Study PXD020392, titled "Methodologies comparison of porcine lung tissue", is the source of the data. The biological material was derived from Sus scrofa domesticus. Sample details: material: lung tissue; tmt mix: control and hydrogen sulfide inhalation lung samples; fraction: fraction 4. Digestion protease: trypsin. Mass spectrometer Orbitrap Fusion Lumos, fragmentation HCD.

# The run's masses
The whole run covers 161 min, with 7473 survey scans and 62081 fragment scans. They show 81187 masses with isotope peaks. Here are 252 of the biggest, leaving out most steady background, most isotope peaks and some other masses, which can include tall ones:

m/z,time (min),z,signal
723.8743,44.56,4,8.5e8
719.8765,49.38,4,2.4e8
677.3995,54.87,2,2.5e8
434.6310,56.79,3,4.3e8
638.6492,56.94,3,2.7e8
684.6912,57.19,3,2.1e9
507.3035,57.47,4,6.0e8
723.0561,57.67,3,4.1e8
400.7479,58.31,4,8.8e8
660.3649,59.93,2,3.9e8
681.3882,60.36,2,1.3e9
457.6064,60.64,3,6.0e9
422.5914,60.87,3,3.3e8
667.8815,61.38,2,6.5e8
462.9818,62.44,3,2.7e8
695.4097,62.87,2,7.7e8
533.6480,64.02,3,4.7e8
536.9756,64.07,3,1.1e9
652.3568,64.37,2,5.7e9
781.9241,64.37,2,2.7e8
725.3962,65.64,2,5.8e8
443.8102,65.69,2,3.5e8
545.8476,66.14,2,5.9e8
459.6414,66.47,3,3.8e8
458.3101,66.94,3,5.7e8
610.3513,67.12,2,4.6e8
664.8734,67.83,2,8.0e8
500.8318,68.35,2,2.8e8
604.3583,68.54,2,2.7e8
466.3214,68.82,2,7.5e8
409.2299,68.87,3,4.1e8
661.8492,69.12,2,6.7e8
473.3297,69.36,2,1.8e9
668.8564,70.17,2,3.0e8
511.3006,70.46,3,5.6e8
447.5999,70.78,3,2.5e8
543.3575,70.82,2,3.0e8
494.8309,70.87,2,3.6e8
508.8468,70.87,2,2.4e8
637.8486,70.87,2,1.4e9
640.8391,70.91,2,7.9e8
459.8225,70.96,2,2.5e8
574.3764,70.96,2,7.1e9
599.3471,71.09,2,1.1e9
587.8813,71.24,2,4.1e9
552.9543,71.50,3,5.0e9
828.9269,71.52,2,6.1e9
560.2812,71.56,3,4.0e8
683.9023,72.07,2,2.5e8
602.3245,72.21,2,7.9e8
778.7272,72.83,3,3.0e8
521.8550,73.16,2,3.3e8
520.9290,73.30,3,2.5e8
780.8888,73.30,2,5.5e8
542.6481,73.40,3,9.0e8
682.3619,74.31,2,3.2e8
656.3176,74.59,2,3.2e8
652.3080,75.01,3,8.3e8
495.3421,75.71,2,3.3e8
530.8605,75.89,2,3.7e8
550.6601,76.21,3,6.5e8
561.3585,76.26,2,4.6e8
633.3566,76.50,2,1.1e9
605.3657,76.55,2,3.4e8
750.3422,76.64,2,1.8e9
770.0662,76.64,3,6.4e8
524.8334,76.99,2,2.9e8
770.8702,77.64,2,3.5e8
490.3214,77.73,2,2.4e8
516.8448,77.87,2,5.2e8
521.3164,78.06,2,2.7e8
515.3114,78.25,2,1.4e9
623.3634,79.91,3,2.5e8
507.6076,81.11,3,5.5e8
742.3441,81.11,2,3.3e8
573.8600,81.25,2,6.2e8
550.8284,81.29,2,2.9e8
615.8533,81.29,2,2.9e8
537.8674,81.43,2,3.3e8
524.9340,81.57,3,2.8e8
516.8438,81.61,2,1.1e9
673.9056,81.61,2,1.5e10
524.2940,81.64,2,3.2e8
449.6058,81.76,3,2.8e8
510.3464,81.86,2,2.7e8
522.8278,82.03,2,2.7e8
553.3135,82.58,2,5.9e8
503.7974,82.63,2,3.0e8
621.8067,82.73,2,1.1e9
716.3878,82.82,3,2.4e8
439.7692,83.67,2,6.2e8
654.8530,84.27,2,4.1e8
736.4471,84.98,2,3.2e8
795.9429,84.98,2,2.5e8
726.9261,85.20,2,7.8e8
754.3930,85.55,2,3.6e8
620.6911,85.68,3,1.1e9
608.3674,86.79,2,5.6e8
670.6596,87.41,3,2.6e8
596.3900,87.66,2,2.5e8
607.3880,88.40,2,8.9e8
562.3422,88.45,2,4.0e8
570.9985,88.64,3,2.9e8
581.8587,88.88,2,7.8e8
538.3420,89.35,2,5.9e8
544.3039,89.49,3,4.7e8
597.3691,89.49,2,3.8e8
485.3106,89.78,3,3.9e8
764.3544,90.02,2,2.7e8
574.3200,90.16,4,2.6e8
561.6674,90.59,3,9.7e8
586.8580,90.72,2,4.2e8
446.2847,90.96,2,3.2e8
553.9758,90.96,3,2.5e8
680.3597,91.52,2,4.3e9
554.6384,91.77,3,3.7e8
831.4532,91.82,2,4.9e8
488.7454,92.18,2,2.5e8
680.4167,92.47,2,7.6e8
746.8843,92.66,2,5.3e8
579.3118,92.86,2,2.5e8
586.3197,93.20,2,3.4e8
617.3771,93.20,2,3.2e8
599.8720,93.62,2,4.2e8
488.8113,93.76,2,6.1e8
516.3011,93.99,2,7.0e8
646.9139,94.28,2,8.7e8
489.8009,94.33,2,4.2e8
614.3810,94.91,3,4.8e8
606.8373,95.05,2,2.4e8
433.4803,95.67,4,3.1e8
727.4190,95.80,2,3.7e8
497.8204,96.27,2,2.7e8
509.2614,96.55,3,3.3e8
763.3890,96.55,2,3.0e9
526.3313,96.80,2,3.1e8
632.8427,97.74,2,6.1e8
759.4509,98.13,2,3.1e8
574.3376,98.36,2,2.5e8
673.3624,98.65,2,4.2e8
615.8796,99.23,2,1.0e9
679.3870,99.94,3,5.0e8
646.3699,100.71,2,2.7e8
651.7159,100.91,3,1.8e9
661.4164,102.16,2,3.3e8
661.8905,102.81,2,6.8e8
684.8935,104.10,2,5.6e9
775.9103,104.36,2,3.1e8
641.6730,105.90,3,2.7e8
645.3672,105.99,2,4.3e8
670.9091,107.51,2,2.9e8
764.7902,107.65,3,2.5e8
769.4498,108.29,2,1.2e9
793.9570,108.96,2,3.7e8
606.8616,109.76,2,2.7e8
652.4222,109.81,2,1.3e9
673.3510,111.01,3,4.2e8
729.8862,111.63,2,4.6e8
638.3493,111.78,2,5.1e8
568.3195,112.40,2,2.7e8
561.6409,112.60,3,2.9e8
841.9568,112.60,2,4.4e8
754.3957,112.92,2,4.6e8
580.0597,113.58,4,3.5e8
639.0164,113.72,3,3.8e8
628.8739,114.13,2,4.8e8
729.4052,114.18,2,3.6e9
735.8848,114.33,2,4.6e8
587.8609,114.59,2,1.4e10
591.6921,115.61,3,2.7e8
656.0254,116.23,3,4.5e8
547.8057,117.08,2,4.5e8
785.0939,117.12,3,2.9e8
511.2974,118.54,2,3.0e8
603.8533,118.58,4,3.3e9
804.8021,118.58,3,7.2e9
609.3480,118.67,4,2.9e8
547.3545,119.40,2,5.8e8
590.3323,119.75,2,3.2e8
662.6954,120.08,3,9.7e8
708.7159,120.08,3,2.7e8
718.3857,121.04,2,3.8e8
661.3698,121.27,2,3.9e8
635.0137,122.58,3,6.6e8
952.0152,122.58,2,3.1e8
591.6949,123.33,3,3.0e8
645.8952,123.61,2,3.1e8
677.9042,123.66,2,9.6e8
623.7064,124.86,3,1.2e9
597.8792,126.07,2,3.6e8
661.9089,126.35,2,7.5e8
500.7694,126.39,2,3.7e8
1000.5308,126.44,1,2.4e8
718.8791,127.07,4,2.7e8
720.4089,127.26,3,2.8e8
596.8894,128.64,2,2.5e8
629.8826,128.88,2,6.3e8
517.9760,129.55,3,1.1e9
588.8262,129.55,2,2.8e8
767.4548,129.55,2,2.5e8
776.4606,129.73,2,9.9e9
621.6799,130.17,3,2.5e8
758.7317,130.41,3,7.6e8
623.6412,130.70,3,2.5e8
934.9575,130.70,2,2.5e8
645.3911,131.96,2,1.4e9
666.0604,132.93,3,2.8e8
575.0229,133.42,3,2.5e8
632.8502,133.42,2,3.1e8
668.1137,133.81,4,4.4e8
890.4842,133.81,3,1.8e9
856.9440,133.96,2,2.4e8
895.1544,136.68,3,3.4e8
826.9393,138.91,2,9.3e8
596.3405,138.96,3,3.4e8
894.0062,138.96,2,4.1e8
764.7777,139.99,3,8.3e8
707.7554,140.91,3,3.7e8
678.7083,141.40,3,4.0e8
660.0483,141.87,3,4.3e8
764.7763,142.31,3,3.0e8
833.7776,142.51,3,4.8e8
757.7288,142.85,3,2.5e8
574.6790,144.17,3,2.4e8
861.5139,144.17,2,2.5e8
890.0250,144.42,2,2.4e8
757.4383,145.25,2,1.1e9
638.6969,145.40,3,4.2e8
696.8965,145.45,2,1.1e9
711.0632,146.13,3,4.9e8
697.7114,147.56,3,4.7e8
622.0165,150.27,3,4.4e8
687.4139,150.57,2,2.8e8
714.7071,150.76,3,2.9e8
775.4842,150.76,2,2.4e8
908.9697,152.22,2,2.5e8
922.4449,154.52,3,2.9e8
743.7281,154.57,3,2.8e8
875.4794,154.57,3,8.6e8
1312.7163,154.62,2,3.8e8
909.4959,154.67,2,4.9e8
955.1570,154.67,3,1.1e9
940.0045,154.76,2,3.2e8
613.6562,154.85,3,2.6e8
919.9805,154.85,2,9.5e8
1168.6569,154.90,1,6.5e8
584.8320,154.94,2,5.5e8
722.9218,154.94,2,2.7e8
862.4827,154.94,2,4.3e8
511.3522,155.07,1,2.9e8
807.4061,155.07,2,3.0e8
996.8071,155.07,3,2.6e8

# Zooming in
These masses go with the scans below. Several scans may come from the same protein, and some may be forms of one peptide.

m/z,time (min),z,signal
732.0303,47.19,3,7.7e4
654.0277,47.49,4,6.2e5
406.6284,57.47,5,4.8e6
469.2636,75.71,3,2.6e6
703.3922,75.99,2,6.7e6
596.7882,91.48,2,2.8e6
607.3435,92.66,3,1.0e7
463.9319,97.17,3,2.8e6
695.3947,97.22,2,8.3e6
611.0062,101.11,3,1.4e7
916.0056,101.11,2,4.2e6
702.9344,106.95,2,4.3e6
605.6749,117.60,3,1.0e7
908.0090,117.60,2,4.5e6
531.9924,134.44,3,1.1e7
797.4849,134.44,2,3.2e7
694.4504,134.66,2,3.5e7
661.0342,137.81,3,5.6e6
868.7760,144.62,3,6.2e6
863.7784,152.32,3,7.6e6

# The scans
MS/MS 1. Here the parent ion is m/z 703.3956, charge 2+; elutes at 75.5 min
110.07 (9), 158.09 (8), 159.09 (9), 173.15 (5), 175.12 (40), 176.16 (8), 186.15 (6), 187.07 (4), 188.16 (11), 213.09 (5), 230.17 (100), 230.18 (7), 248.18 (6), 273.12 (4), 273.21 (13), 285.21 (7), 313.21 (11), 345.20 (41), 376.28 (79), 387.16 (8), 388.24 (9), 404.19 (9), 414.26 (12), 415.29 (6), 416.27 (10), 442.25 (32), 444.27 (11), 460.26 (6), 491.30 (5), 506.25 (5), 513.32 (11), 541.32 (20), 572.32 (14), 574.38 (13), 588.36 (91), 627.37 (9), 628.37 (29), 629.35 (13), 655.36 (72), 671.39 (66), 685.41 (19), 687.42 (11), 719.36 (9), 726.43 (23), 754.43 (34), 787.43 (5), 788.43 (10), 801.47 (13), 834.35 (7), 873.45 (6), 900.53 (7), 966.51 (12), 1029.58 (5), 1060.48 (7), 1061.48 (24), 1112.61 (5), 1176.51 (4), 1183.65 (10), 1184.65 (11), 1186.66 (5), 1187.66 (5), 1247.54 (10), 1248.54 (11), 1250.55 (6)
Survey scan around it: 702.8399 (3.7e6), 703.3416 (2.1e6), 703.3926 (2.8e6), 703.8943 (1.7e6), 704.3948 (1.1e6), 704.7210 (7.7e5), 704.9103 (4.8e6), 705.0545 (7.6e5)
Proposed peptide: [TMT6plex]-M[Oxidation]EVNVPDK[TMT6plex] 0.90
Protein: N-acylneuraminate cytidylyltransferase (CMAS, A0A0B8RZN2)
Peak assignments: tag ion = 230.17 | y1 = 376.28 | b2-CH4SO = 442.25 | y2 = 491.30 | b2 = 506.25 | b3-CH4SO = 541.32 | y3 = 588.36 | b4-CH4SO = 655.36 | precursor-CH4SO²⁺ = 671.39 | y4 = 687.42 | b4 = 719.36 | b5-CH4SO = 754.43 | y5 = 801.47 | y6 = 900.53 | b7-CH4SO = 966.51 | y7 = 1029.58
Probably mixed in: [TMT6plex]-DVQGWGENDR (2+, m/z 702.84): y1 = 175.12 | y3 = 404.19 | b2 = 444.27 | b3 = 572.32 | b4 = 629.35 | y9 = 1060.48

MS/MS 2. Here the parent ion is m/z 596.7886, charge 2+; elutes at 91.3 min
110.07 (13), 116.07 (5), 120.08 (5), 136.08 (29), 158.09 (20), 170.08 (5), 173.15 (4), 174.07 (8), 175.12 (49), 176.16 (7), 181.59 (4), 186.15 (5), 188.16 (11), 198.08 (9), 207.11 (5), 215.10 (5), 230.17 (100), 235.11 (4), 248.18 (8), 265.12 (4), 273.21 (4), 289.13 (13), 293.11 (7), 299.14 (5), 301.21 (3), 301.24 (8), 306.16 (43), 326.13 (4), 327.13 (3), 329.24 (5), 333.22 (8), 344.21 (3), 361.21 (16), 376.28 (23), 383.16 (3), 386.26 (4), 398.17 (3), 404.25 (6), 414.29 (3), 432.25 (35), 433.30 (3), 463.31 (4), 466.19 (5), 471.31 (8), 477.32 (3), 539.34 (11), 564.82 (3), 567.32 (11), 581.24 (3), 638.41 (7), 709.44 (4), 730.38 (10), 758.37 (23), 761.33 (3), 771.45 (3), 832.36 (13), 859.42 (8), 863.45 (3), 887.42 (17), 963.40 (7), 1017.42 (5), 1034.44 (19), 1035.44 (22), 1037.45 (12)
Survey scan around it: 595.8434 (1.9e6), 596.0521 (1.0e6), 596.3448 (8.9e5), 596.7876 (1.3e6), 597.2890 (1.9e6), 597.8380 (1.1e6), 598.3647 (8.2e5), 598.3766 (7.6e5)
Proposed peptide: [TMT6plex]-MAYYEMR 0.95
Protein: N-acylneuraminate cytidylyltransferase (CMAS, A0A0B8RZN2)
Peak assignments: imm Y = 136.08 | y1-NH3 = 158.09 | y1 = 175.12 | int AY-CO = 207.11 | tag ion = 230.17 | int AY = 235.11 | int YE-CO = 265.12 | y2-NH3 = 289.13 | int YE = 293.11 | int YY-CO = 299.14 | y2 = 306.16 | int YY = 327.13 | a1 = 333.22 | b1 = 361.21 | int AYY = 398.17 | a2 = 404.25 | b2 = 432.25 | a3 = 567.32 | y4-NH3 = 581.24 | a4 = 730.38 | b4 = 758.37 | y5 = 761.33 | y6 = 832.36 | a5 = 859.42 | b5 = 887.42

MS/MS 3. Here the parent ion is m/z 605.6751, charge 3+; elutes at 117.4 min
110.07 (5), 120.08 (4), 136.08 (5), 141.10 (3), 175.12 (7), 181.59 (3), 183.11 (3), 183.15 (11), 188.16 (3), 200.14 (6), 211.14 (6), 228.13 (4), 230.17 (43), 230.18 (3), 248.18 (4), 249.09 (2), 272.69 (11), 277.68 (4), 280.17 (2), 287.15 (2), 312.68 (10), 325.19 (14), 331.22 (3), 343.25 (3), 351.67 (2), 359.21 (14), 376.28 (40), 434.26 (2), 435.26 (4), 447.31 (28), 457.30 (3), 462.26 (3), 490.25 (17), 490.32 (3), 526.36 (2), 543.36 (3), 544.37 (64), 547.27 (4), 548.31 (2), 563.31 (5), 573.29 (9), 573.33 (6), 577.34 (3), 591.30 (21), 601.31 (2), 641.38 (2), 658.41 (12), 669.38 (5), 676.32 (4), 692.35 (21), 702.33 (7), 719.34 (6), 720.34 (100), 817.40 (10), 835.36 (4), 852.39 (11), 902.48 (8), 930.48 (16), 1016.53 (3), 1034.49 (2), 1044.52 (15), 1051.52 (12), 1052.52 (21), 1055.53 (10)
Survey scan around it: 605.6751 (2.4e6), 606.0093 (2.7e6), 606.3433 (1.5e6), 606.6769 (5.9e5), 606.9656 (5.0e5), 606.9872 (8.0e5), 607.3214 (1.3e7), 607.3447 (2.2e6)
Proposed peptide: [TMT6plex]-EMTEPLNLNPAK[TMT6plex] 0.99
Protein: N-acylneuraminate cytidylyltransferase (CMAS, A0A0B8RZN2)
Peak assignments: int PL-CO = 183.15 | int LN-CO = 200.14 | int PL = 211.14 | int LN = 228.13 | tag ion = 230.17 | y3²⁺ = 272.69 | int PLN = 325.19 | a1 = 331.22 | b1 = 359.21 | y1 = 376.28 | y2 = 447.31 | a2 = 462.26 | b2 = 490.25 | y3-H2O = 526.36 | y3 = 544.37 | a3 = 563.31 | b3-H2O = 573.29 | b3 = 591.30 | y4-NH3 = 641.38 | y4 = 658.41 | a4 = 692.35 | b4-H2O = 702.33 | b4 = 720.34 | b5 = 817.40 | a6 = 902.48 | b6 = 930.48 | a7 = 1016.53 | b7 = 1044.52

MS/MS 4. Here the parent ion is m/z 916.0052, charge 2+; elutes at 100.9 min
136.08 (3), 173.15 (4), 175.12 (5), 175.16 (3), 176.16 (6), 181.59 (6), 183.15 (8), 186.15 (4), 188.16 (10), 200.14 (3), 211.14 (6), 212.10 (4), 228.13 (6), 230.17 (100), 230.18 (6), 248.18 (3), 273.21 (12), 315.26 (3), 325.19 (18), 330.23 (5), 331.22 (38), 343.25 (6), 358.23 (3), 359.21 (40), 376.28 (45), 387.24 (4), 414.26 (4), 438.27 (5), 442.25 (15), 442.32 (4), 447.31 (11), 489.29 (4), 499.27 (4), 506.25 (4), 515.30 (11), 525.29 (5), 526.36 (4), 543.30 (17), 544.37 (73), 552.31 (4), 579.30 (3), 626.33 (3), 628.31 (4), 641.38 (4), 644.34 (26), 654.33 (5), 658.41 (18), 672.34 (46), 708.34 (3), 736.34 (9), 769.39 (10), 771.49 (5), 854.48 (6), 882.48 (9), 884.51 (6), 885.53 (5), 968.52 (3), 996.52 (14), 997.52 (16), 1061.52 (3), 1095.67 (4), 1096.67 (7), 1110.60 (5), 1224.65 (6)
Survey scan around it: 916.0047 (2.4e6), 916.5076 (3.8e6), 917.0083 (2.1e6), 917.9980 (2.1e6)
Compared with scan 3, this peptide measures about 15.99 Da heavier. Shared peaks include scan 3's b1, y1, y2, y3 and y4. Moved by the same mass: scan 3's b2 to 506.25, b4 to 736.34.
Proposed peptide: [TMT6plex]-EM[Oxidation]TEPLNLNPAK[TMT6plex] 0.99
Protein: N-acylneuraminate cytidylyltransferase (CMAS, A0A0B8RZN2)
Peak assignments: tag ion = 230.17 | int PLN = 325.19 | a1 = 331.22 | b1 = 359.21 | y1 = 376.28 | int PLNL = 438.27 | b2-CH4SO = 442.25 | y2 = 447.31 | b2 = 506.25 | y3-H2O = 526.36 | b3-CH4SO = 543.30 | y3 = 544.37 | int PLNLN = 552.31 | a3 = 579.30 | y4-NH3 = 641.38 | y4 = 658.41 | b4-CH4SO = 672.34 | a4 = 708.34 | b4 = 736.34 | b5-CH4SO = 769.39 | y5 = 771.49 | b6-CH4SO = 882.48 | y6 = 885.53 | b7-CH4SO = 996.52 | b7-CH4SO M+1 = 997.52 | y8 = 1095.67

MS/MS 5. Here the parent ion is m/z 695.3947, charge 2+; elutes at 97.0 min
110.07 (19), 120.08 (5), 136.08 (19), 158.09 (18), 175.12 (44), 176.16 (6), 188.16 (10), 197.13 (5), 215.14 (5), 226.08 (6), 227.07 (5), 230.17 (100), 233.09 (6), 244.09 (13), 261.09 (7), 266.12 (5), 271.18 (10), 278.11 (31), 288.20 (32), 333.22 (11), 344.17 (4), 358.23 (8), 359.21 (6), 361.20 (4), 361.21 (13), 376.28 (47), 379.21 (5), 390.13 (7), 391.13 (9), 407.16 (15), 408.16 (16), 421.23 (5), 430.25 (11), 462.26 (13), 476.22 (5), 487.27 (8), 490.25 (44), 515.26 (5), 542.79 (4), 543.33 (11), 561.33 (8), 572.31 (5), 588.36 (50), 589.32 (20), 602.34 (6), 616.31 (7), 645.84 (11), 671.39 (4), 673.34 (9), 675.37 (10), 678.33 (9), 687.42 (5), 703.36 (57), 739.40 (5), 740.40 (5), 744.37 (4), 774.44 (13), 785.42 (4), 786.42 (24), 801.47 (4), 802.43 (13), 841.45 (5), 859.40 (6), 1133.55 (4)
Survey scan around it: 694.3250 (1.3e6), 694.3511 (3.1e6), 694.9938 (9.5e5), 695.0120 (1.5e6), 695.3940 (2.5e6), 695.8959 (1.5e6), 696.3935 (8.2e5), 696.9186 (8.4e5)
Relative to scan 1, the neutral mass is about 16.00 Da lighter. Recurring here: scan 1's y1, y3, y4 and y5. Shifted by that mass: scan 1's b2 to 490.25, b4 to 703.36.
Proposed peptide: [TMT6plex]-MEVNVPDK[TMT6plex] 0.99
Protein: N-acylneuraminate cytidylyltransferase (CMAS, A0A0B8RZN2)
Peak assignments: tag ion = 230.17 | a1 = 333.22 | b1 = 361.21 | y1 = 376.28 | a2 = 462.26 | b2 = 490.25 | a3 = 561.33 | y3 = 588.36 | b3 = 589.32 | a4 = 675.37 | y4 = 687.42 | b4 = 703.36 | a5 = 774.44 | y5 = 801.47 | b5 = 802.43

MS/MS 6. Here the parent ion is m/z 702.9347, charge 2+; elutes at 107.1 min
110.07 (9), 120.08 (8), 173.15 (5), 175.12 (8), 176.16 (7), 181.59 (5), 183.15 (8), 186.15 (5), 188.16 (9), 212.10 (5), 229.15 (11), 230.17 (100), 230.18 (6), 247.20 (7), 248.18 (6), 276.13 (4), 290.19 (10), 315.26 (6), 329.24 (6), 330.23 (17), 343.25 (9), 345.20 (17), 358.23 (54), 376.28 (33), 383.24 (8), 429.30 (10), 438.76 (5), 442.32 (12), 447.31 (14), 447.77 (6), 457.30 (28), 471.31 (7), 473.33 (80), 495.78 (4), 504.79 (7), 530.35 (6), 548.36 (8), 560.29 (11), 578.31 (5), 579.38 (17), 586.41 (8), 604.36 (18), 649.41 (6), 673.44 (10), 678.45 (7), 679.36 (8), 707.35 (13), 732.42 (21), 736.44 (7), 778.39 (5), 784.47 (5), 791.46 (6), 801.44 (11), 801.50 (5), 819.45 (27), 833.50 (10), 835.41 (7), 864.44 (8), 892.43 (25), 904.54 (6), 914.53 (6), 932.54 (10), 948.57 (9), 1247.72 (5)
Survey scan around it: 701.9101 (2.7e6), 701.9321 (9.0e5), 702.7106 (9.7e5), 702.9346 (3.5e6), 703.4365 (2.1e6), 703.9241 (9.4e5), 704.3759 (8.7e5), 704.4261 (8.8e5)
Proposed peptide: [TMT6plex]-QVFQSLPK[TMT6plex] 0.99
Protein: Mitochondrial import inner membrane translocase subunit TIM14 (DNAJC19, A0A8D1TTT9)
Peak assignments: imm F = 120.08 | tag ion = 230.17 | int FQ = 276.13 | a1 = 330.23 | b1 = 358.23 | y1 = 376.28 | a2 = 429.30 | b2 = 457.30 | y2 = 473.33 | y3 = 586.41 | b3 = 604.36 | y4 = 673.44 | b4 = 732.42 | y5-NH3 = 784.47 | a5 = 791.46 | b5-H2O = 801.44 | y5 = 801.50 | b5 = 819.45 | a6 = 904.54 | b6-H2O = 914.53 | b6 = 932.54 | y6 = 948.57

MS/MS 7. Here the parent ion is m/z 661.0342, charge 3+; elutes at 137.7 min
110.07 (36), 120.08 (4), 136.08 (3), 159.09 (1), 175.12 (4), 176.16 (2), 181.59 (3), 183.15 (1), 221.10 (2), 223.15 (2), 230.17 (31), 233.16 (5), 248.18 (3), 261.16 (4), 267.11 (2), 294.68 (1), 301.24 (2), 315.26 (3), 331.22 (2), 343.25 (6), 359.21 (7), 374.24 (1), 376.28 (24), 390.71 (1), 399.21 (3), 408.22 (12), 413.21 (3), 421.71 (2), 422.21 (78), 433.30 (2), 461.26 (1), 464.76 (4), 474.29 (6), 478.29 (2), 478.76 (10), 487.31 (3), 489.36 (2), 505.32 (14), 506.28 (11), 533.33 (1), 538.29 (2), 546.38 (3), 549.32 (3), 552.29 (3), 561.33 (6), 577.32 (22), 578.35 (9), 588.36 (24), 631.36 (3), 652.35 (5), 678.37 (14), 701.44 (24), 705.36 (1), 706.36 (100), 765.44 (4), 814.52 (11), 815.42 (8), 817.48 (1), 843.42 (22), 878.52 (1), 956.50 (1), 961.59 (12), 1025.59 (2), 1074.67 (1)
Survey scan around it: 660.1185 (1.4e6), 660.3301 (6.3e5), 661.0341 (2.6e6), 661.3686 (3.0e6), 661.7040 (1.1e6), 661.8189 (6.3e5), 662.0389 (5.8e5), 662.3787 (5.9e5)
Proposed peptide: [TMT6plex]-EFAEHIFLLM[Oxidation]EK[TMT6plex] 0.99
Protein: N-acylneuraminate cytidylyltransferase (CMAS, A0A0B8RZN2)
Peak assignments: imm H = 110.07 | imm F = 120.08 | tag ion = 230.17 | int IF-CO = 233.16 | int IF = 261.16 | int EH = 267.11 | a1 = 331.22 | b1 = 359.21 | int IFL = 374.24 | y1 = 376.28 | b5-H2O²⁺ = 413.21 | b5²⁺ = 422.21 | a2 = 478.29 | b6²⁺ = 478.76 | y2-H2O = 487.31 | y2 = 505.32 | b2 = 506.28 | a3 = 549.32 | b7²⁺ = 552.29 | y7-NH3²⁺ = 561.33 | b3 = 577.32 | y3-CH4SO = 588.36 | y3 = 652.35 | a4 = 678.37 | y4-CH4SO = 701.44 | b4 = 706.36 | y4 = 765.44 | y5-CH4SO = 814.52 | a5 = 815.42 | b5 = 843.42 | y5 = 878.52 | b6 = 956.50 | y6-CH4SO = 961.59 | y6 = 1025.59 | y7-CH4SO = 1074.67

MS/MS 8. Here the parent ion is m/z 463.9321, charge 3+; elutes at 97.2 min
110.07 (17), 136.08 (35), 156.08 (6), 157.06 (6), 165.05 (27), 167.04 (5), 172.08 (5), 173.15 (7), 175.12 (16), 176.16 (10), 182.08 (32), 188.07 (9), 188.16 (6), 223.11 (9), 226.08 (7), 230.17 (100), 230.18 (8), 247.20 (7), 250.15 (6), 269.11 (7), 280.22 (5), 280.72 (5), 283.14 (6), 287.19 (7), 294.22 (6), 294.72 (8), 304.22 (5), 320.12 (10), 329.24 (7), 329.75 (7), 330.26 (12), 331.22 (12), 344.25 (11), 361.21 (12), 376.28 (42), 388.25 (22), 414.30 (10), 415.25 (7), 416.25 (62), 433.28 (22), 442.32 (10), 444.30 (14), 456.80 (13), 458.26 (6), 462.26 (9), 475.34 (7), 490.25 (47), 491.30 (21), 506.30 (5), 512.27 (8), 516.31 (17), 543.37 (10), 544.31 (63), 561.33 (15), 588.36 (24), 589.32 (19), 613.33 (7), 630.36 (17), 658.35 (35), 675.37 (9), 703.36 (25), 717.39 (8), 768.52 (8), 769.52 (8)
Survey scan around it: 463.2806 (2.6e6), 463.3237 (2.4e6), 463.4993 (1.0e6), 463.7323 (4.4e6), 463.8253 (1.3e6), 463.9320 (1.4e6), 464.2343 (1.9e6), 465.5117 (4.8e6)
Same neutral mass as scan 5, at another charge and at about the same time. The peaks in common include scan 5's b1, b2, b3, b4, y1 and y3.
Proposed peptide: [TMT6plex]-MEVNVPDK[TMT6plex] 0.99
Protein: N-acylneuraminate cytidylyltransferase (CMAS, A0A0B8RZN2)
Peak assignments: tag ion = 230.17 | b1 = 361.21 | y1 = 376.28 | precursor-NH3³⁺ = 458.26 | a2 = 462.26 | b2 = 490.25 | y2 = 491.30 | a3 = 561.33 | y3 = 588.36 | b3 = 589.32 | a4 = 675.37 | b4 = 703.36

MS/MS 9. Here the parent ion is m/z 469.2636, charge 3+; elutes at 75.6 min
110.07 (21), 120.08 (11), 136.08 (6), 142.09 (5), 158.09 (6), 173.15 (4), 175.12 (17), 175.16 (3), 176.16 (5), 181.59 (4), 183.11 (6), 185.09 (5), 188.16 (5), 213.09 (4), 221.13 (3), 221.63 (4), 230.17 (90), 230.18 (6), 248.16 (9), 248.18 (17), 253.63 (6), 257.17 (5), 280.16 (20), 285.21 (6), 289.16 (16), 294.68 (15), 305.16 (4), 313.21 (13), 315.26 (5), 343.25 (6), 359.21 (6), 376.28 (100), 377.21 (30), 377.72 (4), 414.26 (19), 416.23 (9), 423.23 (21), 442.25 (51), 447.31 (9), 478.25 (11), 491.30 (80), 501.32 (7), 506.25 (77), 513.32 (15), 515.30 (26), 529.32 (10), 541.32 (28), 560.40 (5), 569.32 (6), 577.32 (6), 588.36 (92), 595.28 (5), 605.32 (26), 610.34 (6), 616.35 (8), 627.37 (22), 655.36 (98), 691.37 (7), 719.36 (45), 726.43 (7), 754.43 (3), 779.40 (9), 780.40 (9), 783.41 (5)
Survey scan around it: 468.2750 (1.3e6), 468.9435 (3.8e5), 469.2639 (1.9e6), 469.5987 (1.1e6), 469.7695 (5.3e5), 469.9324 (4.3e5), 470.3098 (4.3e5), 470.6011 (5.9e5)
The same neutral mass as scan 1, at another charge and at about the same time. The peaks in common include that scan's b2, b4, y1, y2 and y3.
Proposed peptide: [TMT6plex]-M[Oxidation]EVNVPDK[TMT6plex] 0.99
Protein: N-acylneuraminate cytidylyltransferase (CMAS, A0A0B8RZN2)
Peak assignments: int PD-CO = 185.09 | int PD = 213.09 | tag ion = 230.17 | y3²⁺ = 294.68 | y1 = 376.28 | b1 = 377.21 | b2-CH4SO = 442.25 | a2 = 478.25 | y2 = 491.30 | b2 = 506.25 | b3-CH4SO = 541.32 | a3 = 577.32 | y3 = 588.36 | b3 = 605.32 | b4-CH4SO = 655.36 | a4 = 691.37 | b4 = 719.36 | b5-CH4SO = 754.43

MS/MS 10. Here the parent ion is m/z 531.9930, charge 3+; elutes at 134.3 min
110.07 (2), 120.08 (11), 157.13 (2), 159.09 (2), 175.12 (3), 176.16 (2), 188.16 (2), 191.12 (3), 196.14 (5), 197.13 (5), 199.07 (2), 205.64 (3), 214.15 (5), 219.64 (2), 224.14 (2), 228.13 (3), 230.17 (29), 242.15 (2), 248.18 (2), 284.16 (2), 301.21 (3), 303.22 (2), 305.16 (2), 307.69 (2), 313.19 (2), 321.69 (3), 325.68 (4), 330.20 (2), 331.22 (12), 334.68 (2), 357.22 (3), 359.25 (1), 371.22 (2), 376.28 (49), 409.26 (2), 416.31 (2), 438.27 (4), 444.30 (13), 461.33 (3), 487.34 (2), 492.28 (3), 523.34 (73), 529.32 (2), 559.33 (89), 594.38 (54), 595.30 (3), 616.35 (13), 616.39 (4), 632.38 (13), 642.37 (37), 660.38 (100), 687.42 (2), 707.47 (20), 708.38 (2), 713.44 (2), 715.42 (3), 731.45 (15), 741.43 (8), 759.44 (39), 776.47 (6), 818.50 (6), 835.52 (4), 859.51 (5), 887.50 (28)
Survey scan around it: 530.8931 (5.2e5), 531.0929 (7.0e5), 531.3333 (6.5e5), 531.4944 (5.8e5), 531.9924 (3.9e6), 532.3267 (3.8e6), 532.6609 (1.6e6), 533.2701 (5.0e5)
Proposed peptide: [TMT6plex]-TLDTVQLAFK[TMT6plex] 0.99
Protein: Lysophosphatidylcholine acyltransferase 1 (LPCAT1, A0A8D1EH62)
Peak assignments: imm F = 120.08 | int QL-CO = 214.15 | int VQ = 228.13 | tag ion = 230.17 | int QL = 242.15 | a1 = 303.22 | int QLA = 313.19 | b1 = 331.22 | y1-NH3 = 359.25 | y1 = 376.28 | a2 = 416.31 | b2 = 444.30 | y2 = 523.34 | b3 = 559.33 | y3 = 594.38 | y9²⁺ = 632.38 | b4-H2O = 642.37 | b4 = 660.38 | y4 = 707.47 | a5 = 731.45 | b5-H2O = 741.43 | b5 = 759.44 | y5-NH3 = 818.50 | y5 = 835.52 | a6 = 859.51 | b6 = 887.50

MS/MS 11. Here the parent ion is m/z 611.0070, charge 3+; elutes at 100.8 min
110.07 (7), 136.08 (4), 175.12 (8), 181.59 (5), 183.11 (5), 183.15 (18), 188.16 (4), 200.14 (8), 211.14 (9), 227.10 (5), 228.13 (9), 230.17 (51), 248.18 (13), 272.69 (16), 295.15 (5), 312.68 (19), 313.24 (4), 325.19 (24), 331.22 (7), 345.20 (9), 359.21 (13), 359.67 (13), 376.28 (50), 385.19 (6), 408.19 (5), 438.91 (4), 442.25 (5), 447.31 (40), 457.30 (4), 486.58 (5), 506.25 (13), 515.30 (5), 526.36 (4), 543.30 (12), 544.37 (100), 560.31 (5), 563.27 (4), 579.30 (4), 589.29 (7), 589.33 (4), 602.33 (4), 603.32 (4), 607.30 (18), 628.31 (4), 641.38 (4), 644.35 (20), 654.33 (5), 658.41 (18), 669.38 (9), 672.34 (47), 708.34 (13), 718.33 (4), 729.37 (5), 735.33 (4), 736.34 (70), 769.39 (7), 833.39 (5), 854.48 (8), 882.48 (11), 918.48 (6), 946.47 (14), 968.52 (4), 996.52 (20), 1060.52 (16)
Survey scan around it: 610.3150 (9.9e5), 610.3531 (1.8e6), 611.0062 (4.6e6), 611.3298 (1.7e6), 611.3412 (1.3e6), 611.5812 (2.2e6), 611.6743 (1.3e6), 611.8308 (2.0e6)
Same neutral mass as scan 4, at another charge and at about the same time. Shared peaks include scan 4's b1, b2, b4, y1, y2, y3 and y4.
Proposed peptide: [TMT6plex]-EM[Oxidation]TEPLNLNPAK[TMT6plex] 0.99
Protein: N-acylneuraminate cytidylyltransferase (CMAS, A0A0B8RZN2)
Peak assignments: int PL-CO = 183.15 | int LN-CO = 200.14 | int PL = 211.14 | int EP = 227.10 | int LN = 228.13 | tag ion = 230.17 | y3²⁺ = 272.69 | int PLN = 325.19 | a1 = 331.22 | b1 = 359.21 | y1 = 376.28 | b2-CH4SO = 442.25 | y2 = 447.31 | b2 = 506.25 | y3-H2O = 526.36 | b3-CH4SO = 543.30 | y3 = 544.37 | a3 = 579.30 | b3-H2O = 589.29 | b3 = 607.30 | y4-NH3 = 641.38 | y4 = 658.41 | b4-CH4SO = 672.34 | a4 = 708.34 | b4-H2O = 718.33 | b4 = 736.34 | b5-CH4SO = 769.39 | b5 = 833.39 | b6-CH4SO = 882.48 | a6 = 918.48 | b6 = 946.47 | b7-CH4SO = 996.52 | b7 = 1060.52

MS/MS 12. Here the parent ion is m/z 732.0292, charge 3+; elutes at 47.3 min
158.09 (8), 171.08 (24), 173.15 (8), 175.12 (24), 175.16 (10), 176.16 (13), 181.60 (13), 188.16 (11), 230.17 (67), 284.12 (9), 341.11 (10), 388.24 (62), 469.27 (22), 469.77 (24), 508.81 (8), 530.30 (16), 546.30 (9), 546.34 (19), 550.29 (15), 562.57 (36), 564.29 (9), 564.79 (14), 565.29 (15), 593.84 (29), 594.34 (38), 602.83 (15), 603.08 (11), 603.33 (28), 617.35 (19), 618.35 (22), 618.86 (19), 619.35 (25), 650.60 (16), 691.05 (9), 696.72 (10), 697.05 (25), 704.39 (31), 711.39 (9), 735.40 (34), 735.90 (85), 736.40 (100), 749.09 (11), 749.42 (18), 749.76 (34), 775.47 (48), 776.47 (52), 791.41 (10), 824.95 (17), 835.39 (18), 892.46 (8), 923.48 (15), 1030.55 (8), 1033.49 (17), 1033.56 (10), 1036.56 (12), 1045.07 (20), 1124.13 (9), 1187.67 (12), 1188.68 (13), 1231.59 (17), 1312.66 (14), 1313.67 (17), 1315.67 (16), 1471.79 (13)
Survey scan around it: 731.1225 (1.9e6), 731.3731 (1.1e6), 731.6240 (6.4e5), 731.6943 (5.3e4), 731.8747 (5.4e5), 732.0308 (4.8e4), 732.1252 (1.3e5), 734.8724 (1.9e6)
Proposed peptide: [TMT6plex]-GGASTTSTAPTPTPSSNSTSR 0.80
Protein: COMM domain containing 7 (COMMD7, A0A8D1CCU3), if the peptide is right
Peak assignments: y1-NH3 = 158.09 | y1 = 175.12 | tag ion = 230.17 | b5 = 603.33 | b7 = 791.41 | y8 = 835.39 | b8 = 892.46 | y10 = 1033.49 | y12 = 1231.59

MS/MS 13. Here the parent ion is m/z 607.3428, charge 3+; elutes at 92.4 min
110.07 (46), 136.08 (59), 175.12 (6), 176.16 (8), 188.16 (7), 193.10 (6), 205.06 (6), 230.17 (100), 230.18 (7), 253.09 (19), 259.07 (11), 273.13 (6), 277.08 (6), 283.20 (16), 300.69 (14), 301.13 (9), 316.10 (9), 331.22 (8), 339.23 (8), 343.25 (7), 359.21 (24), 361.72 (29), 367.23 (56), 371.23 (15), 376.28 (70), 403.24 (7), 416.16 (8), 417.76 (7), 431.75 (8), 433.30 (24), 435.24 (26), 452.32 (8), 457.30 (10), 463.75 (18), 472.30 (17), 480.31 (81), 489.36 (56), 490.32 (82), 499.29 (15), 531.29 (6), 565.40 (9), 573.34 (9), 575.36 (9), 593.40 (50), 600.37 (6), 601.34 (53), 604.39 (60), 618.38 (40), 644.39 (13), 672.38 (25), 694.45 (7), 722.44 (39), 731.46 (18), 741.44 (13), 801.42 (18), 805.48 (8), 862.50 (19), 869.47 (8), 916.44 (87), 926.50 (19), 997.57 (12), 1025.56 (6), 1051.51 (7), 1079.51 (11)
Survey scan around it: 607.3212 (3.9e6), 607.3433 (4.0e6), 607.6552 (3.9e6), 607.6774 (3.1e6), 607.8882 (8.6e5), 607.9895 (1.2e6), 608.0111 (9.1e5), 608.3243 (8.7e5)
Proposed peptide: [TMT6plex]-HLIEM[Oxidation]GYLQGGK[TMT6plex] 0.99
Protein: N-acylneuraminate cytidylyltransferase (CMAS, A0A0B8RZN2)
Peak assignments: imm H = 110.07 | imm Y = 136.08 | int M[Oxidation]G = 205.06 | tag ion = 230.17 | int EM[Oxidation]-H2O = 259.07 | int EM[Oxidation] = 277.08 | a1 = 339.23 | b4²⁺ = 361.72 | b1 = 367.23 | y1 = 376.28 | y2 = 433.30 | b5²⁺ = 435.24 | a2 = 452.32 | b6²⁺ = 463.75 | b2 = 480.31 | y3 = 490.32 | a3 = 565.40 | b3 = 593.40 | y4-H2O = 600.37 | precursor-H2O³⁺ = 601.34 | y4 = 618.38 | a4 = 694.45 | b4 = 722.44 | y5 = 731.46 | b5-CH4SO = 805.48 | b6-CH4SO = 862.50 | b5 = 869.47 | b6 = 926.50 | b7-CH4SO = 1025.56

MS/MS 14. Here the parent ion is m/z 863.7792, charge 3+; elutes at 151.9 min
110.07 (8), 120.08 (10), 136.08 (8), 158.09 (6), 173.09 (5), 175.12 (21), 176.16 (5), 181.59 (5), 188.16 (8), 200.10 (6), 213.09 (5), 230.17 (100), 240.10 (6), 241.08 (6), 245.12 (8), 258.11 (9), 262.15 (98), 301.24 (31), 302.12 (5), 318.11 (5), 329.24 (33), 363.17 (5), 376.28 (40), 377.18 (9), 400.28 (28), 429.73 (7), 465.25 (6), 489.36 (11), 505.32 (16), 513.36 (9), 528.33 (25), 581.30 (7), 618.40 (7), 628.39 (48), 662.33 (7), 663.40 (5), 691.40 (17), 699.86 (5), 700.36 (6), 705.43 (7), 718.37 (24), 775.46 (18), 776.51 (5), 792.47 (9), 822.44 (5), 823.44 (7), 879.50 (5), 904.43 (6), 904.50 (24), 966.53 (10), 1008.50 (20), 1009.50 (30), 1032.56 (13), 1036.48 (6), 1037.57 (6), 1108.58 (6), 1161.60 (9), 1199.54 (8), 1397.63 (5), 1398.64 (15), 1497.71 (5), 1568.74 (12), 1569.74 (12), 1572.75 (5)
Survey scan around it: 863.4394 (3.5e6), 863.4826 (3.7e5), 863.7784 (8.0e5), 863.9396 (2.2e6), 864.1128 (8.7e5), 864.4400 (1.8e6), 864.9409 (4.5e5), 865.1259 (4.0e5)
Proposed peptide: [TMT6plex]-MYGSQEGGSIDEDTLSSILK[TMT6plex] selected as M+1 0.60 / [TMT6plex]-EM[Oxidation]MPGTSASK[TMT6plex]DSTTWEK[TMT6plex] 0.05
More than one sequence is compatible with the scan.
Protein: Lysophosphatidylcholine acyltransferase 1 (LPCAT1, A0A8D1EH62), if the peptide is right
Peak assignments (best match): imm Y = 136.08 | tag ion = 230.17 | y1 = 376.28 | y2 = 489.36 | b3 = 581.30 | y5 = 776.51 | y14-H2O²⁺ = 823.44

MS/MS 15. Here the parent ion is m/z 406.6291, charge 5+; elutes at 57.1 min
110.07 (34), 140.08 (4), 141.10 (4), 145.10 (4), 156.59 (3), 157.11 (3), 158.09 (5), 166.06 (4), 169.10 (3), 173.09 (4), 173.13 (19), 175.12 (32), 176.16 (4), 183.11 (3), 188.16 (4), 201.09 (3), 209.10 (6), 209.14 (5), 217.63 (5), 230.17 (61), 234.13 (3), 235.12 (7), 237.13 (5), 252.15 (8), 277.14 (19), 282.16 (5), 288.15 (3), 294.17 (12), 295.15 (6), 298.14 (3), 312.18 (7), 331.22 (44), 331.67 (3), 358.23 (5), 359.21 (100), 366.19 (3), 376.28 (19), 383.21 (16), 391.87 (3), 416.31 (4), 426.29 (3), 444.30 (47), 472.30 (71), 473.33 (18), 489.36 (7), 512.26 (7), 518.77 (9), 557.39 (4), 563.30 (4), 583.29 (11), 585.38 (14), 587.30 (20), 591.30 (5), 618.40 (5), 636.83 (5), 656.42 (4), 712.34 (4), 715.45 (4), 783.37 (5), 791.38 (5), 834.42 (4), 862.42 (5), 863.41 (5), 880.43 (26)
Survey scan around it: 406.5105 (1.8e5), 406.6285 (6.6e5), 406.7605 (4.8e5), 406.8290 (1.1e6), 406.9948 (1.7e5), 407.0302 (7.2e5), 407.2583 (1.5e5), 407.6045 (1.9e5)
Proposed peptide: [TMT6plex]-ELIATVHRPAEAEAHR 0.99
Protein: Flotillin (FLOT2, A0A8D0UCX3)
Peak assignments: imm H = 110.07 | int PA-CO = 141.10 | int AT-CO = 145.10 | y2²⁺ = 156.59 | y1-H2O = 157.11 | y1-NH3 = 158.09 | int PA = 169.10 | int AT = 173.09 | y1 = 175.12 | int AE = 201.09 | int AH = 209.10 | int VH-CO = 209.14 | tag ion = 230.17 | int VH = 237.13 | y2-H2O = 294.17 | y2-NH3 = 295.15 | int PAE = 298.14 | y2 = 312.18 | a1 = 331.22 | b1 = 359.21 | y3-NH3 = 366.19 | y3 = 383.21 | y10³⁺ = 391.87 | a2 = 444.30 | b2 = 472.30 | y4 = 512.26 | y9²⁺ = 518.77 | a3 = 557.39 | y5 = 583.29 | b3 = 585.38 | y10²⁺ = 587.30 | y11²⁺ = 636.83 | b4 = 656.42 | y6 = 712.34 | y7 = 783.37 | y8-H2O = 862.42 | y8-NH3 = 863.41 | y8 = 880.43

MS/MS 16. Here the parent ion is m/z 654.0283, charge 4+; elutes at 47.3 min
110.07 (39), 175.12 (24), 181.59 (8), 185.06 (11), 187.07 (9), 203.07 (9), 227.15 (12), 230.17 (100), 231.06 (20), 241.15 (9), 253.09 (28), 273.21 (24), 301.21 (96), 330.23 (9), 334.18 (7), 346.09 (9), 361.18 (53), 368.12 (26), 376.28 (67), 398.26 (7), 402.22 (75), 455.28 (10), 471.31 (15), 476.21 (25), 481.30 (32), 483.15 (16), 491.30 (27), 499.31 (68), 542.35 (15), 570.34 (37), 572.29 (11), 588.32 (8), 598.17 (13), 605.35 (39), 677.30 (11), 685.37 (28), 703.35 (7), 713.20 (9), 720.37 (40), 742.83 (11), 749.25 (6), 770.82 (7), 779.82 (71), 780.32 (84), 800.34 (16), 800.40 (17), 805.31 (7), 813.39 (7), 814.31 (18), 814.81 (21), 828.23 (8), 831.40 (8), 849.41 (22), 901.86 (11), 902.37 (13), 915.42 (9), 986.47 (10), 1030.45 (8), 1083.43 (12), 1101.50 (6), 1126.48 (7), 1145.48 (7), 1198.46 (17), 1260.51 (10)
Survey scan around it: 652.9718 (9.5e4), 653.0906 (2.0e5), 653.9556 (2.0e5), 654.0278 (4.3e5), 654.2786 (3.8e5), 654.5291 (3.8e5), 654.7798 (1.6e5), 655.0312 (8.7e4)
Proposed peptide: [TMT6plex]-APTADDDDDDHDDHEDNDK[TMT6plex] 0.99
Protein: COMM domain containing 7 (COMMD7, A0A8D1CCU3)
Peak assignments: imm H = 110.07 | int AD = 187.07 | int DD-CO = 203.07 | tag ion = 230.17 | int DD = 231.06 | int DH = 253.09 | a1 = 273.21 | b1 = 301.21 | int DDD = 346.09 | int DDH = 368.12 | y1 = 376.28 | b2 = 398.26 | a3 = 471.31 | b3-H2O = 481.30 | int DDDH = 483.15 | y2 = 491.30 | b3 = 499.31 | a4 = 542.35 | b4 = 570.34 | y3-NH3 = 588.32 | y3 = 605.35 | y9²⁺ = 677.30 | b5 = 685.37 | y4-NH3 = 703.35 | y4 = 720.37 | b6 = 800.40 | b13-H2O²⁺ = 805.31 | b13²⁺ = 814.31 | b13²⁺ M+1 = 814.81 | y5-H2O = 831.40 | y5 = 849.41 | b7 = 915.42 | y6 = 986.47 | b8 = 1030.45 | y7 = 1101.50 | b9 = 1145.48 | b10 = 1260.51

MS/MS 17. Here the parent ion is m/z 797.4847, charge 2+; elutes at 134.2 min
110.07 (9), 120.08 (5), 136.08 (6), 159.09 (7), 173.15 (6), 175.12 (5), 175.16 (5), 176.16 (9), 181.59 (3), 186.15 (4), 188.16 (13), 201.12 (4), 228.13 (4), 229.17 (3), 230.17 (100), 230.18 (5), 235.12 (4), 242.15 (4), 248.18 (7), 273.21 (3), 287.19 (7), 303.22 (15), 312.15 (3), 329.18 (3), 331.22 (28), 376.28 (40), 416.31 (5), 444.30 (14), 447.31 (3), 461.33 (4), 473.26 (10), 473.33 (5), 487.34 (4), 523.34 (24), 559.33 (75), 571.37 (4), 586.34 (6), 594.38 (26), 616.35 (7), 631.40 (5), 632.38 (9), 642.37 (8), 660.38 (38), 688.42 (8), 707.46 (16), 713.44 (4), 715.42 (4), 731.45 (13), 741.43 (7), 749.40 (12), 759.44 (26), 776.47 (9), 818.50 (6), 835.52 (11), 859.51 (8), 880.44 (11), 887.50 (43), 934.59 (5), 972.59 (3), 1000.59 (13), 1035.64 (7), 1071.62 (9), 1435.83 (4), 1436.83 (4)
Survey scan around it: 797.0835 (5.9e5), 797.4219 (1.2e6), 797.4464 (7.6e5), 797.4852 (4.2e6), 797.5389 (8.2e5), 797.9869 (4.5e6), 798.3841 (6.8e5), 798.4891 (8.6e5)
Same neutral mass as scan 10, in a different charge state and at about the same time. Recurring here: that scan's b5, b6, y1, y2, y3, y4, y5 and y9²⁺.
Proposed peptide: [TMT6plex]-TLDTVQLAFK[TMT6plex] 0.99
Protein: Lysophosphatidylcholine acyltransferase 1 (LPCAT1, A0A8D1EH62)
Peak assignments: imm F = 120.08 | int TV = 201.12 | int VQ = 228.13 | tag ion = 230.17 | int QL = 242.15 | a1 = 303.22 | int TVQ = 329.18 | b1 = 331.22 | y1 = 376.28 | a2 = 416.31 | b2 = 444.30 | y2 = 523.34 | b3 = 559.33 | y3 = 594.38 | y9²⁺ = 632.38 | b4-H2O = 642.37 | b4 = 660.38 | y4 = 707.46 | a5 = 731.45 | b5-H2O = 741.43 | b5 = 759.44 | y5-NH3 = 818.50 | y5 = 835.52 | a6 = 859.51 | b6 = 887.50 | y6 = 934.59 | a7 = 972.59 | b7 = 1000.59 | y7 = 1035.64 | b8 = 1071.62

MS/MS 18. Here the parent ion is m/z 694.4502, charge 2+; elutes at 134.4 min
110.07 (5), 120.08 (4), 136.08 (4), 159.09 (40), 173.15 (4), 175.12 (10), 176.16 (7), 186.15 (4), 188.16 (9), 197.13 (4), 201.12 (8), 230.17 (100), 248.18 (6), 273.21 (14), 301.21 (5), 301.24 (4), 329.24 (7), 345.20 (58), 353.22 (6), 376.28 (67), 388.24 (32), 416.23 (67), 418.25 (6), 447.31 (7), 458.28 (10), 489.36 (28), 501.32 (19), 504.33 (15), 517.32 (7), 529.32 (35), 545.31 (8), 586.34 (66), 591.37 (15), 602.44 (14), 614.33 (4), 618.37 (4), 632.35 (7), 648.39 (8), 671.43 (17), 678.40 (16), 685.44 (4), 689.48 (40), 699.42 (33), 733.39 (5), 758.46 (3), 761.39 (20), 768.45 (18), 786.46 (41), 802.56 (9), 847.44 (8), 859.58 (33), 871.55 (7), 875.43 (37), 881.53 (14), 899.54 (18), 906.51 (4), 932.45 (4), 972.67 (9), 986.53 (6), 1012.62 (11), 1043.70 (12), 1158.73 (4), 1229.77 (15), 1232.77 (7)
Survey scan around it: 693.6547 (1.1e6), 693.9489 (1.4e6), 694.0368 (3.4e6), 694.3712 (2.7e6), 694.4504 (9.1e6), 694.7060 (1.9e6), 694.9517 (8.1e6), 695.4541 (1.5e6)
Proposed peptide: [TMT6plex]-DAIGISLLK[TMT6plex] 0.65 / [TMT6plex]-DAIGLSLIK[TMT6plex] 0.30
I/L variants: identical fragment masses.
Protein: N-acylneuraminate cytidylyltransferase (CMAS, A0A0B8RZN2)
Peak assignments (best match): int IS = 201.12 | tag ion = 230.17 | b1 = 345.20 | y1 = 376.28 | a2 = 388.24 | b2 = 416.23 | y2 = 489.36 | a3 = 501.32 | b3 = 529.32 | b4 = 586.34 | y3 = 602.44 | a5 = 671.43 | precursor-H2O²⁺ = 685.44 | y4 = 689.48 | b5 = 699.42 | a6 = 758.46 | b6-H2O = 768.45 | b6 = 786.46 | y5 = 802.56 | y6 = 859.58 | a7 = 871.55 | b7-H2O = 881.53 | b7 = 899.54 | y7 = 972.67 | b8 = 1012.62 | y8 = 1043.70
Probably mixed in: [TMT6plex]-VESSENWLDISSGAK[TMT6plex] (3+, m/z 694.04): y2 = 447.31 | b2 = 458.28 | y3 = 504.33 | b3 = 545.31 | y4 = 591.37 | b4 = 632.35 | y5 = 678.40 | b5 = 761.39 | b6 = 875.43 | y7 = 906.51

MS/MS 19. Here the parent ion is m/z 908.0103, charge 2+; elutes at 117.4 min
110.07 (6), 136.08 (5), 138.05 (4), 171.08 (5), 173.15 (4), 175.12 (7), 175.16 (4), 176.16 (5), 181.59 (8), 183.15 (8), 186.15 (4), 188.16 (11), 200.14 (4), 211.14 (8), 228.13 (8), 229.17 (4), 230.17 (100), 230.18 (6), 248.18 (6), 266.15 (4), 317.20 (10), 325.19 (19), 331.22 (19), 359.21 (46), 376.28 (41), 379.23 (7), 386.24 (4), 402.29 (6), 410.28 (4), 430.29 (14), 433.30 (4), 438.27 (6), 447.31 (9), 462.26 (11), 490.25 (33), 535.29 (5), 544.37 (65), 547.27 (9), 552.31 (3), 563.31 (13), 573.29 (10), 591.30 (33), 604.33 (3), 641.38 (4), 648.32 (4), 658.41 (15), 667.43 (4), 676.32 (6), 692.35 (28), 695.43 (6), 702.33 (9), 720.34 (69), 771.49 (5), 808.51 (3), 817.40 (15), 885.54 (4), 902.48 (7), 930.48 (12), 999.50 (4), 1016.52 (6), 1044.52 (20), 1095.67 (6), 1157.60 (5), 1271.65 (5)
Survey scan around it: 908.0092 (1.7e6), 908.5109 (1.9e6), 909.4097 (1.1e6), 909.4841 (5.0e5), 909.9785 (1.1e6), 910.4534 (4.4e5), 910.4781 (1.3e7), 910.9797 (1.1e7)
Same neutral mass as scan 3, at another charge and at about the same time. Recurring here: scan 3's b4, b5, b6, b7, y1, y2, y3 and y4.
Proposed peptide: [TMT6plex]-EMTEPLNLNPAK[TMT6plex] 0.99
Protein: N-acylneuraminate cytidylyltransferase (CMAS, A0A0B8RZN2)
Peak assignments: int PL-CO = 183.15 | int LN-CO = 200.14 | int PL = 211.14 | int LN = 228.13 | tag ion = 230.17 | int PLN = 325.19 | a1 = 331.22 | b1 = 359.21 | y1 = 376.28 | y2-NH3 = 430.29 | int PLNL = 438.27 | y2 = 447.31 | a2 = 462.26 | b2 = 490.25 | y3 = 544.37 | int PLNLN = 552.31 | a3 = 563.31 | b3-H2O = 573.29 | b3 = 591.30 | y4-NH3 = 641.38 | y4 = 658.41 | a4 = 692.35 | b4-H2O = 702.33 | b4 = 720.34 | y5 = 771.49 | b5 = 817.40 | y6 = 885.54 | a6 = 902.48 | b6 = 930.48 | a7 = 1016.52 | b7 = 1044.52 | y8 = 1095.67 | b8 = 1157.60 | b9 = 1271.65

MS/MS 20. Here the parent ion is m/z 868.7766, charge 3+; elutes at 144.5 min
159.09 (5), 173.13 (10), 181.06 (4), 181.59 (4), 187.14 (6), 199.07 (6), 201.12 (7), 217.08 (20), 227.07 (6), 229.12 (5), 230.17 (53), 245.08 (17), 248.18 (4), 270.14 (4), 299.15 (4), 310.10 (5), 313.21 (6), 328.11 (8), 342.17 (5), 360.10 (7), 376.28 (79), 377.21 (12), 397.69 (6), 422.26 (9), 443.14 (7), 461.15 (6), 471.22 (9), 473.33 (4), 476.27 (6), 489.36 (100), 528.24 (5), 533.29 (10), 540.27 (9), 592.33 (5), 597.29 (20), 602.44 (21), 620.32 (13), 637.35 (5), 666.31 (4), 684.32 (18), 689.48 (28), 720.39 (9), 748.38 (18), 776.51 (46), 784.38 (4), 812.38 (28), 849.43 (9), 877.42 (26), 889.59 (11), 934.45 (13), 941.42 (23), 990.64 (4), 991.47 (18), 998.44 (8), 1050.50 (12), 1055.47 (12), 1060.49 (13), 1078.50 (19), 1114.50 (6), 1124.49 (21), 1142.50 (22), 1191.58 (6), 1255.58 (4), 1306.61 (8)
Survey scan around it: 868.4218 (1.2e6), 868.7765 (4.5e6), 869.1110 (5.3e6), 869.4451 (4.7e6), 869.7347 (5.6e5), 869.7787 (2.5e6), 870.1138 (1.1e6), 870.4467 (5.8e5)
Proposed peptide: [TMT6plex]-M[Oxidation]YGSQEGGSIDEDTLSSILK[TMT6plex] 0.99
Protein: Lysophosphatidylcholine acyltransferase 1 (LPCAT1, A0A8D1EH62)
Peak assignments: int SI-CO = 173.13 | int DT-H2O = 199.07 | int SI = 201.12 | int DT = 217.08 | int DE-H2O = 227.07 | int ID = 229.12 | tag ion = 230.17 | int DE = 245.08 | int DED = 360.10 | y1 = 376.28 | b1 = 377.21 | int DEDT = 461.15 | b2-CH4SO = 476.27 | y2 = 489.36 | b3-CH4SO = 533.29 | b2 = 540.27 | b3 = 597.29 | y3 = 602.44 | b4-CH4SO = 620.32 | b4-H2O = 666.31 | b4 = 684.32 | y4 = 689.48 | b5-CH4SO = 748.38 | y5 = 776.51 | a5 = 784.38 | b5 = 812.38 | b6-CH4SO = 877.42 | y6 = 889.59 | b7-CH4SO = 934.45 | b6 = 941.42 | y7 = 990.64 | b8-CH4SO = 991.47 | b7 = 998.44 | b8 = 1055.47 | b9-CH4SO = 1078.50 | a9 = 1114.50 | b9-H2O = 1124.49 | b9 = 1142.50 | b10-CH4SO = 1191.58 | b10 = 1255.58 | b11-CH4SO = 1306.61

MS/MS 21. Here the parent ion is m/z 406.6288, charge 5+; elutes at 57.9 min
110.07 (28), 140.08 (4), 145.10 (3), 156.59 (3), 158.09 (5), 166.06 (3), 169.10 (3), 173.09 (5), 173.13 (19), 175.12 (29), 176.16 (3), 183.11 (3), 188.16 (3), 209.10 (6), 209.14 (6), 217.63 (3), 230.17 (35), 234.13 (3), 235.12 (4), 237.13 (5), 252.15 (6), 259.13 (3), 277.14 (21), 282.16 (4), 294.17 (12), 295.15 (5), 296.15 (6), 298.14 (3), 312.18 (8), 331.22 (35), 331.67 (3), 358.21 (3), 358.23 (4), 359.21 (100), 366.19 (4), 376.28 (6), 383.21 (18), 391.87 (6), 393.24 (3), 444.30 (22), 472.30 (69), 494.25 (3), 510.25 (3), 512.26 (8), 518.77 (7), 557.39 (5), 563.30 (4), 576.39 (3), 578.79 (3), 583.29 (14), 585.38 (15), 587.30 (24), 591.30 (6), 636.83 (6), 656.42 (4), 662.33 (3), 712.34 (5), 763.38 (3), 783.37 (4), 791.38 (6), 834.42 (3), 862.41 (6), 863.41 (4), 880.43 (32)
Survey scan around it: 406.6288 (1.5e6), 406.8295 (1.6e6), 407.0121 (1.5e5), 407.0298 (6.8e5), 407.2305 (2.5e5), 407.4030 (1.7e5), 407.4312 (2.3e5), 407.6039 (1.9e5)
Same precursor as scan 15. Shared peaks include scan 15's y5, y6, y7, y8, y9²⁺, y10²⁺, y10³⁺ and y11²⁺.
Proposed peptide: [TMT6plex]-ELIATVHRPAEAEAHR 0.99
Protein: Flotillin (FLOT2, A0A8D0UCX3)
Peak assignments: imm H = 110.07 | int AT-CO = 145.10 | y2²⁺ = 156.59 | y1-NH3 = 158.09 | int PA = 169.10 | int AT = 173.09 | y1 = 175.12 | int AH = 209.10 | int VH-CO = 209.14 | tag ion = 230.17 | int VH = 237.13 | y2-H2O = 294.17 | y2-NH3 = 295.15 | int PAE = 298.14 | y2 = 312.18 | a1 = 331.22 | b1 = 359.21 | y3-NH3 = 366.19 | y3 = 383.21 | y10³⁺ = 391.87 | int VHR = 393.24 | a2 = 444.30 | b2 = 472.30 | y4-H2O = 494.25 | y9-NH3²⁺ = 510.25 | y4 = 512.26 | y9²⁺ = 518.77 | a3 = 557.39 | y10-NH3²⁺ = 578.79 | y5 = 583.29 | b3 = 585.38 | y10²⁺ = 587.30 | y11²⁺ = 636.83 | b4 = 656.42 | y6 = 712.34 | y7 = 783.37 | y8-H2O = 862.41 | y8-NH3 = 863.41 | y8 = 880.43

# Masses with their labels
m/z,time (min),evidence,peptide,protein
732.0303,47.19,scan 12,[TMT6plex]-GGASTTSTAPTPTPSSNSTSR (uncertain),"COMMD7, if the peptide is right"
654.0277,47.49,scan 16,[TMT6plex]-APTADDDDDDHDDHEDNDK[TMT6plex],COMMD7
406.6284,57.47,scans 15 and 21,[TMT6plex]-ELIATVHRPAEAEAHR,FLOT2
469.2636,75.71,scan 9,[TMT6plex]-M[Oxidation]EVNVPDK[TMT6plex],CMAS
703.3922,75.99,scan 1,[TMT6plex]-M[Oxidation]EVNVPDK[TMT6plex],CMAS
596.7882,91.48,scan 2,[TMT6plex]-MAYYEMR,CMAS
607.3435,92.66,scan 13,[TMT6plex]-HLIEM[Oxidation]GYLQGGK[TMT6plex],CMAS
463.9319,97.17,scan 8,[TMT6plex]-MEVNVPDK[TMT6plex],CMAS
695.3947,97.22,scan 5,[TMT6plex]-MEVNVPDK[TMT6plex],CMAS
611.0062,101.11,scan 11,[TMT6plex]-EM[Oxidation]TEPLNLNPAK[TMT6plex],CMAS
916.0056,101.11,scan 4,[TMT6plex]-EM[Oxidation]TEPLNLNPAK[TMT6plex],CMAS
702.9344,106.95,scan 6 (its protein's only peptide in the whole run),[TMT6plex]-QVFQSLPK[TMT6plex],DNAJC19 (rests on one peptide)
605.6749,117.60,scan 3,[TMT6plex]-EMTEPLNLNPAK[TMT6plex],CMAS
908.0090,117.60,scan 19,[TMT6plex]-EMTEPLNLNPAK[TMT6plex],CMAS
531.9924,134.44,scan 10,[TMT6plex]-TLDTVQLAFK[TMT6plex],LPCAT1
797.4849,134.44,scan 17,[TMT6plex]-TLDTVQLAFK[TMT6plex],LPCAT1
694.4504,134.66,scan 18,[TMT6plex]-DAIGISLLK[TMT6plex] (I or L uncertain),CMAS
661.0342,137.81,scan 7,[TMT6plex]-EFAEHIFLLM[Oxidation]EK[TMT6plex],CMAS
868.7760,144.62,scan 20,[TMT6plex]-M[Oxidation]YGSQEGGSIDEDTLSSILK[TMT6plex],LPCAT1
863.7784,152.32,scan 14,[TMT6plex]-MYGSQEGGSIDEDTLSSILK[TMT6plex] selected as M+1 (uncertain),"LPCAT1, if the peptide is right"

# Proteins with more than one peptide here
- Scans 1, 2, 3, 4, 5, 7, 8, 9, 11, 13, 18 and 19: 6 peptides of N-acylneuraminate cytidylyltransferase (CMAS, A0A0B8RZN2). These scans cover residues 189-200, 223-241, 307-315, 343-350 and 416-427 of its 434 residues.
- Scans 10, 17 and 20: 2 peptides of Lysophosphatidylcholine acyltransferase 1 (LPCAT1, A0A8D1EH62). These scans cover residues 417-446 of its 534 residues. Scan 14 may belong here too.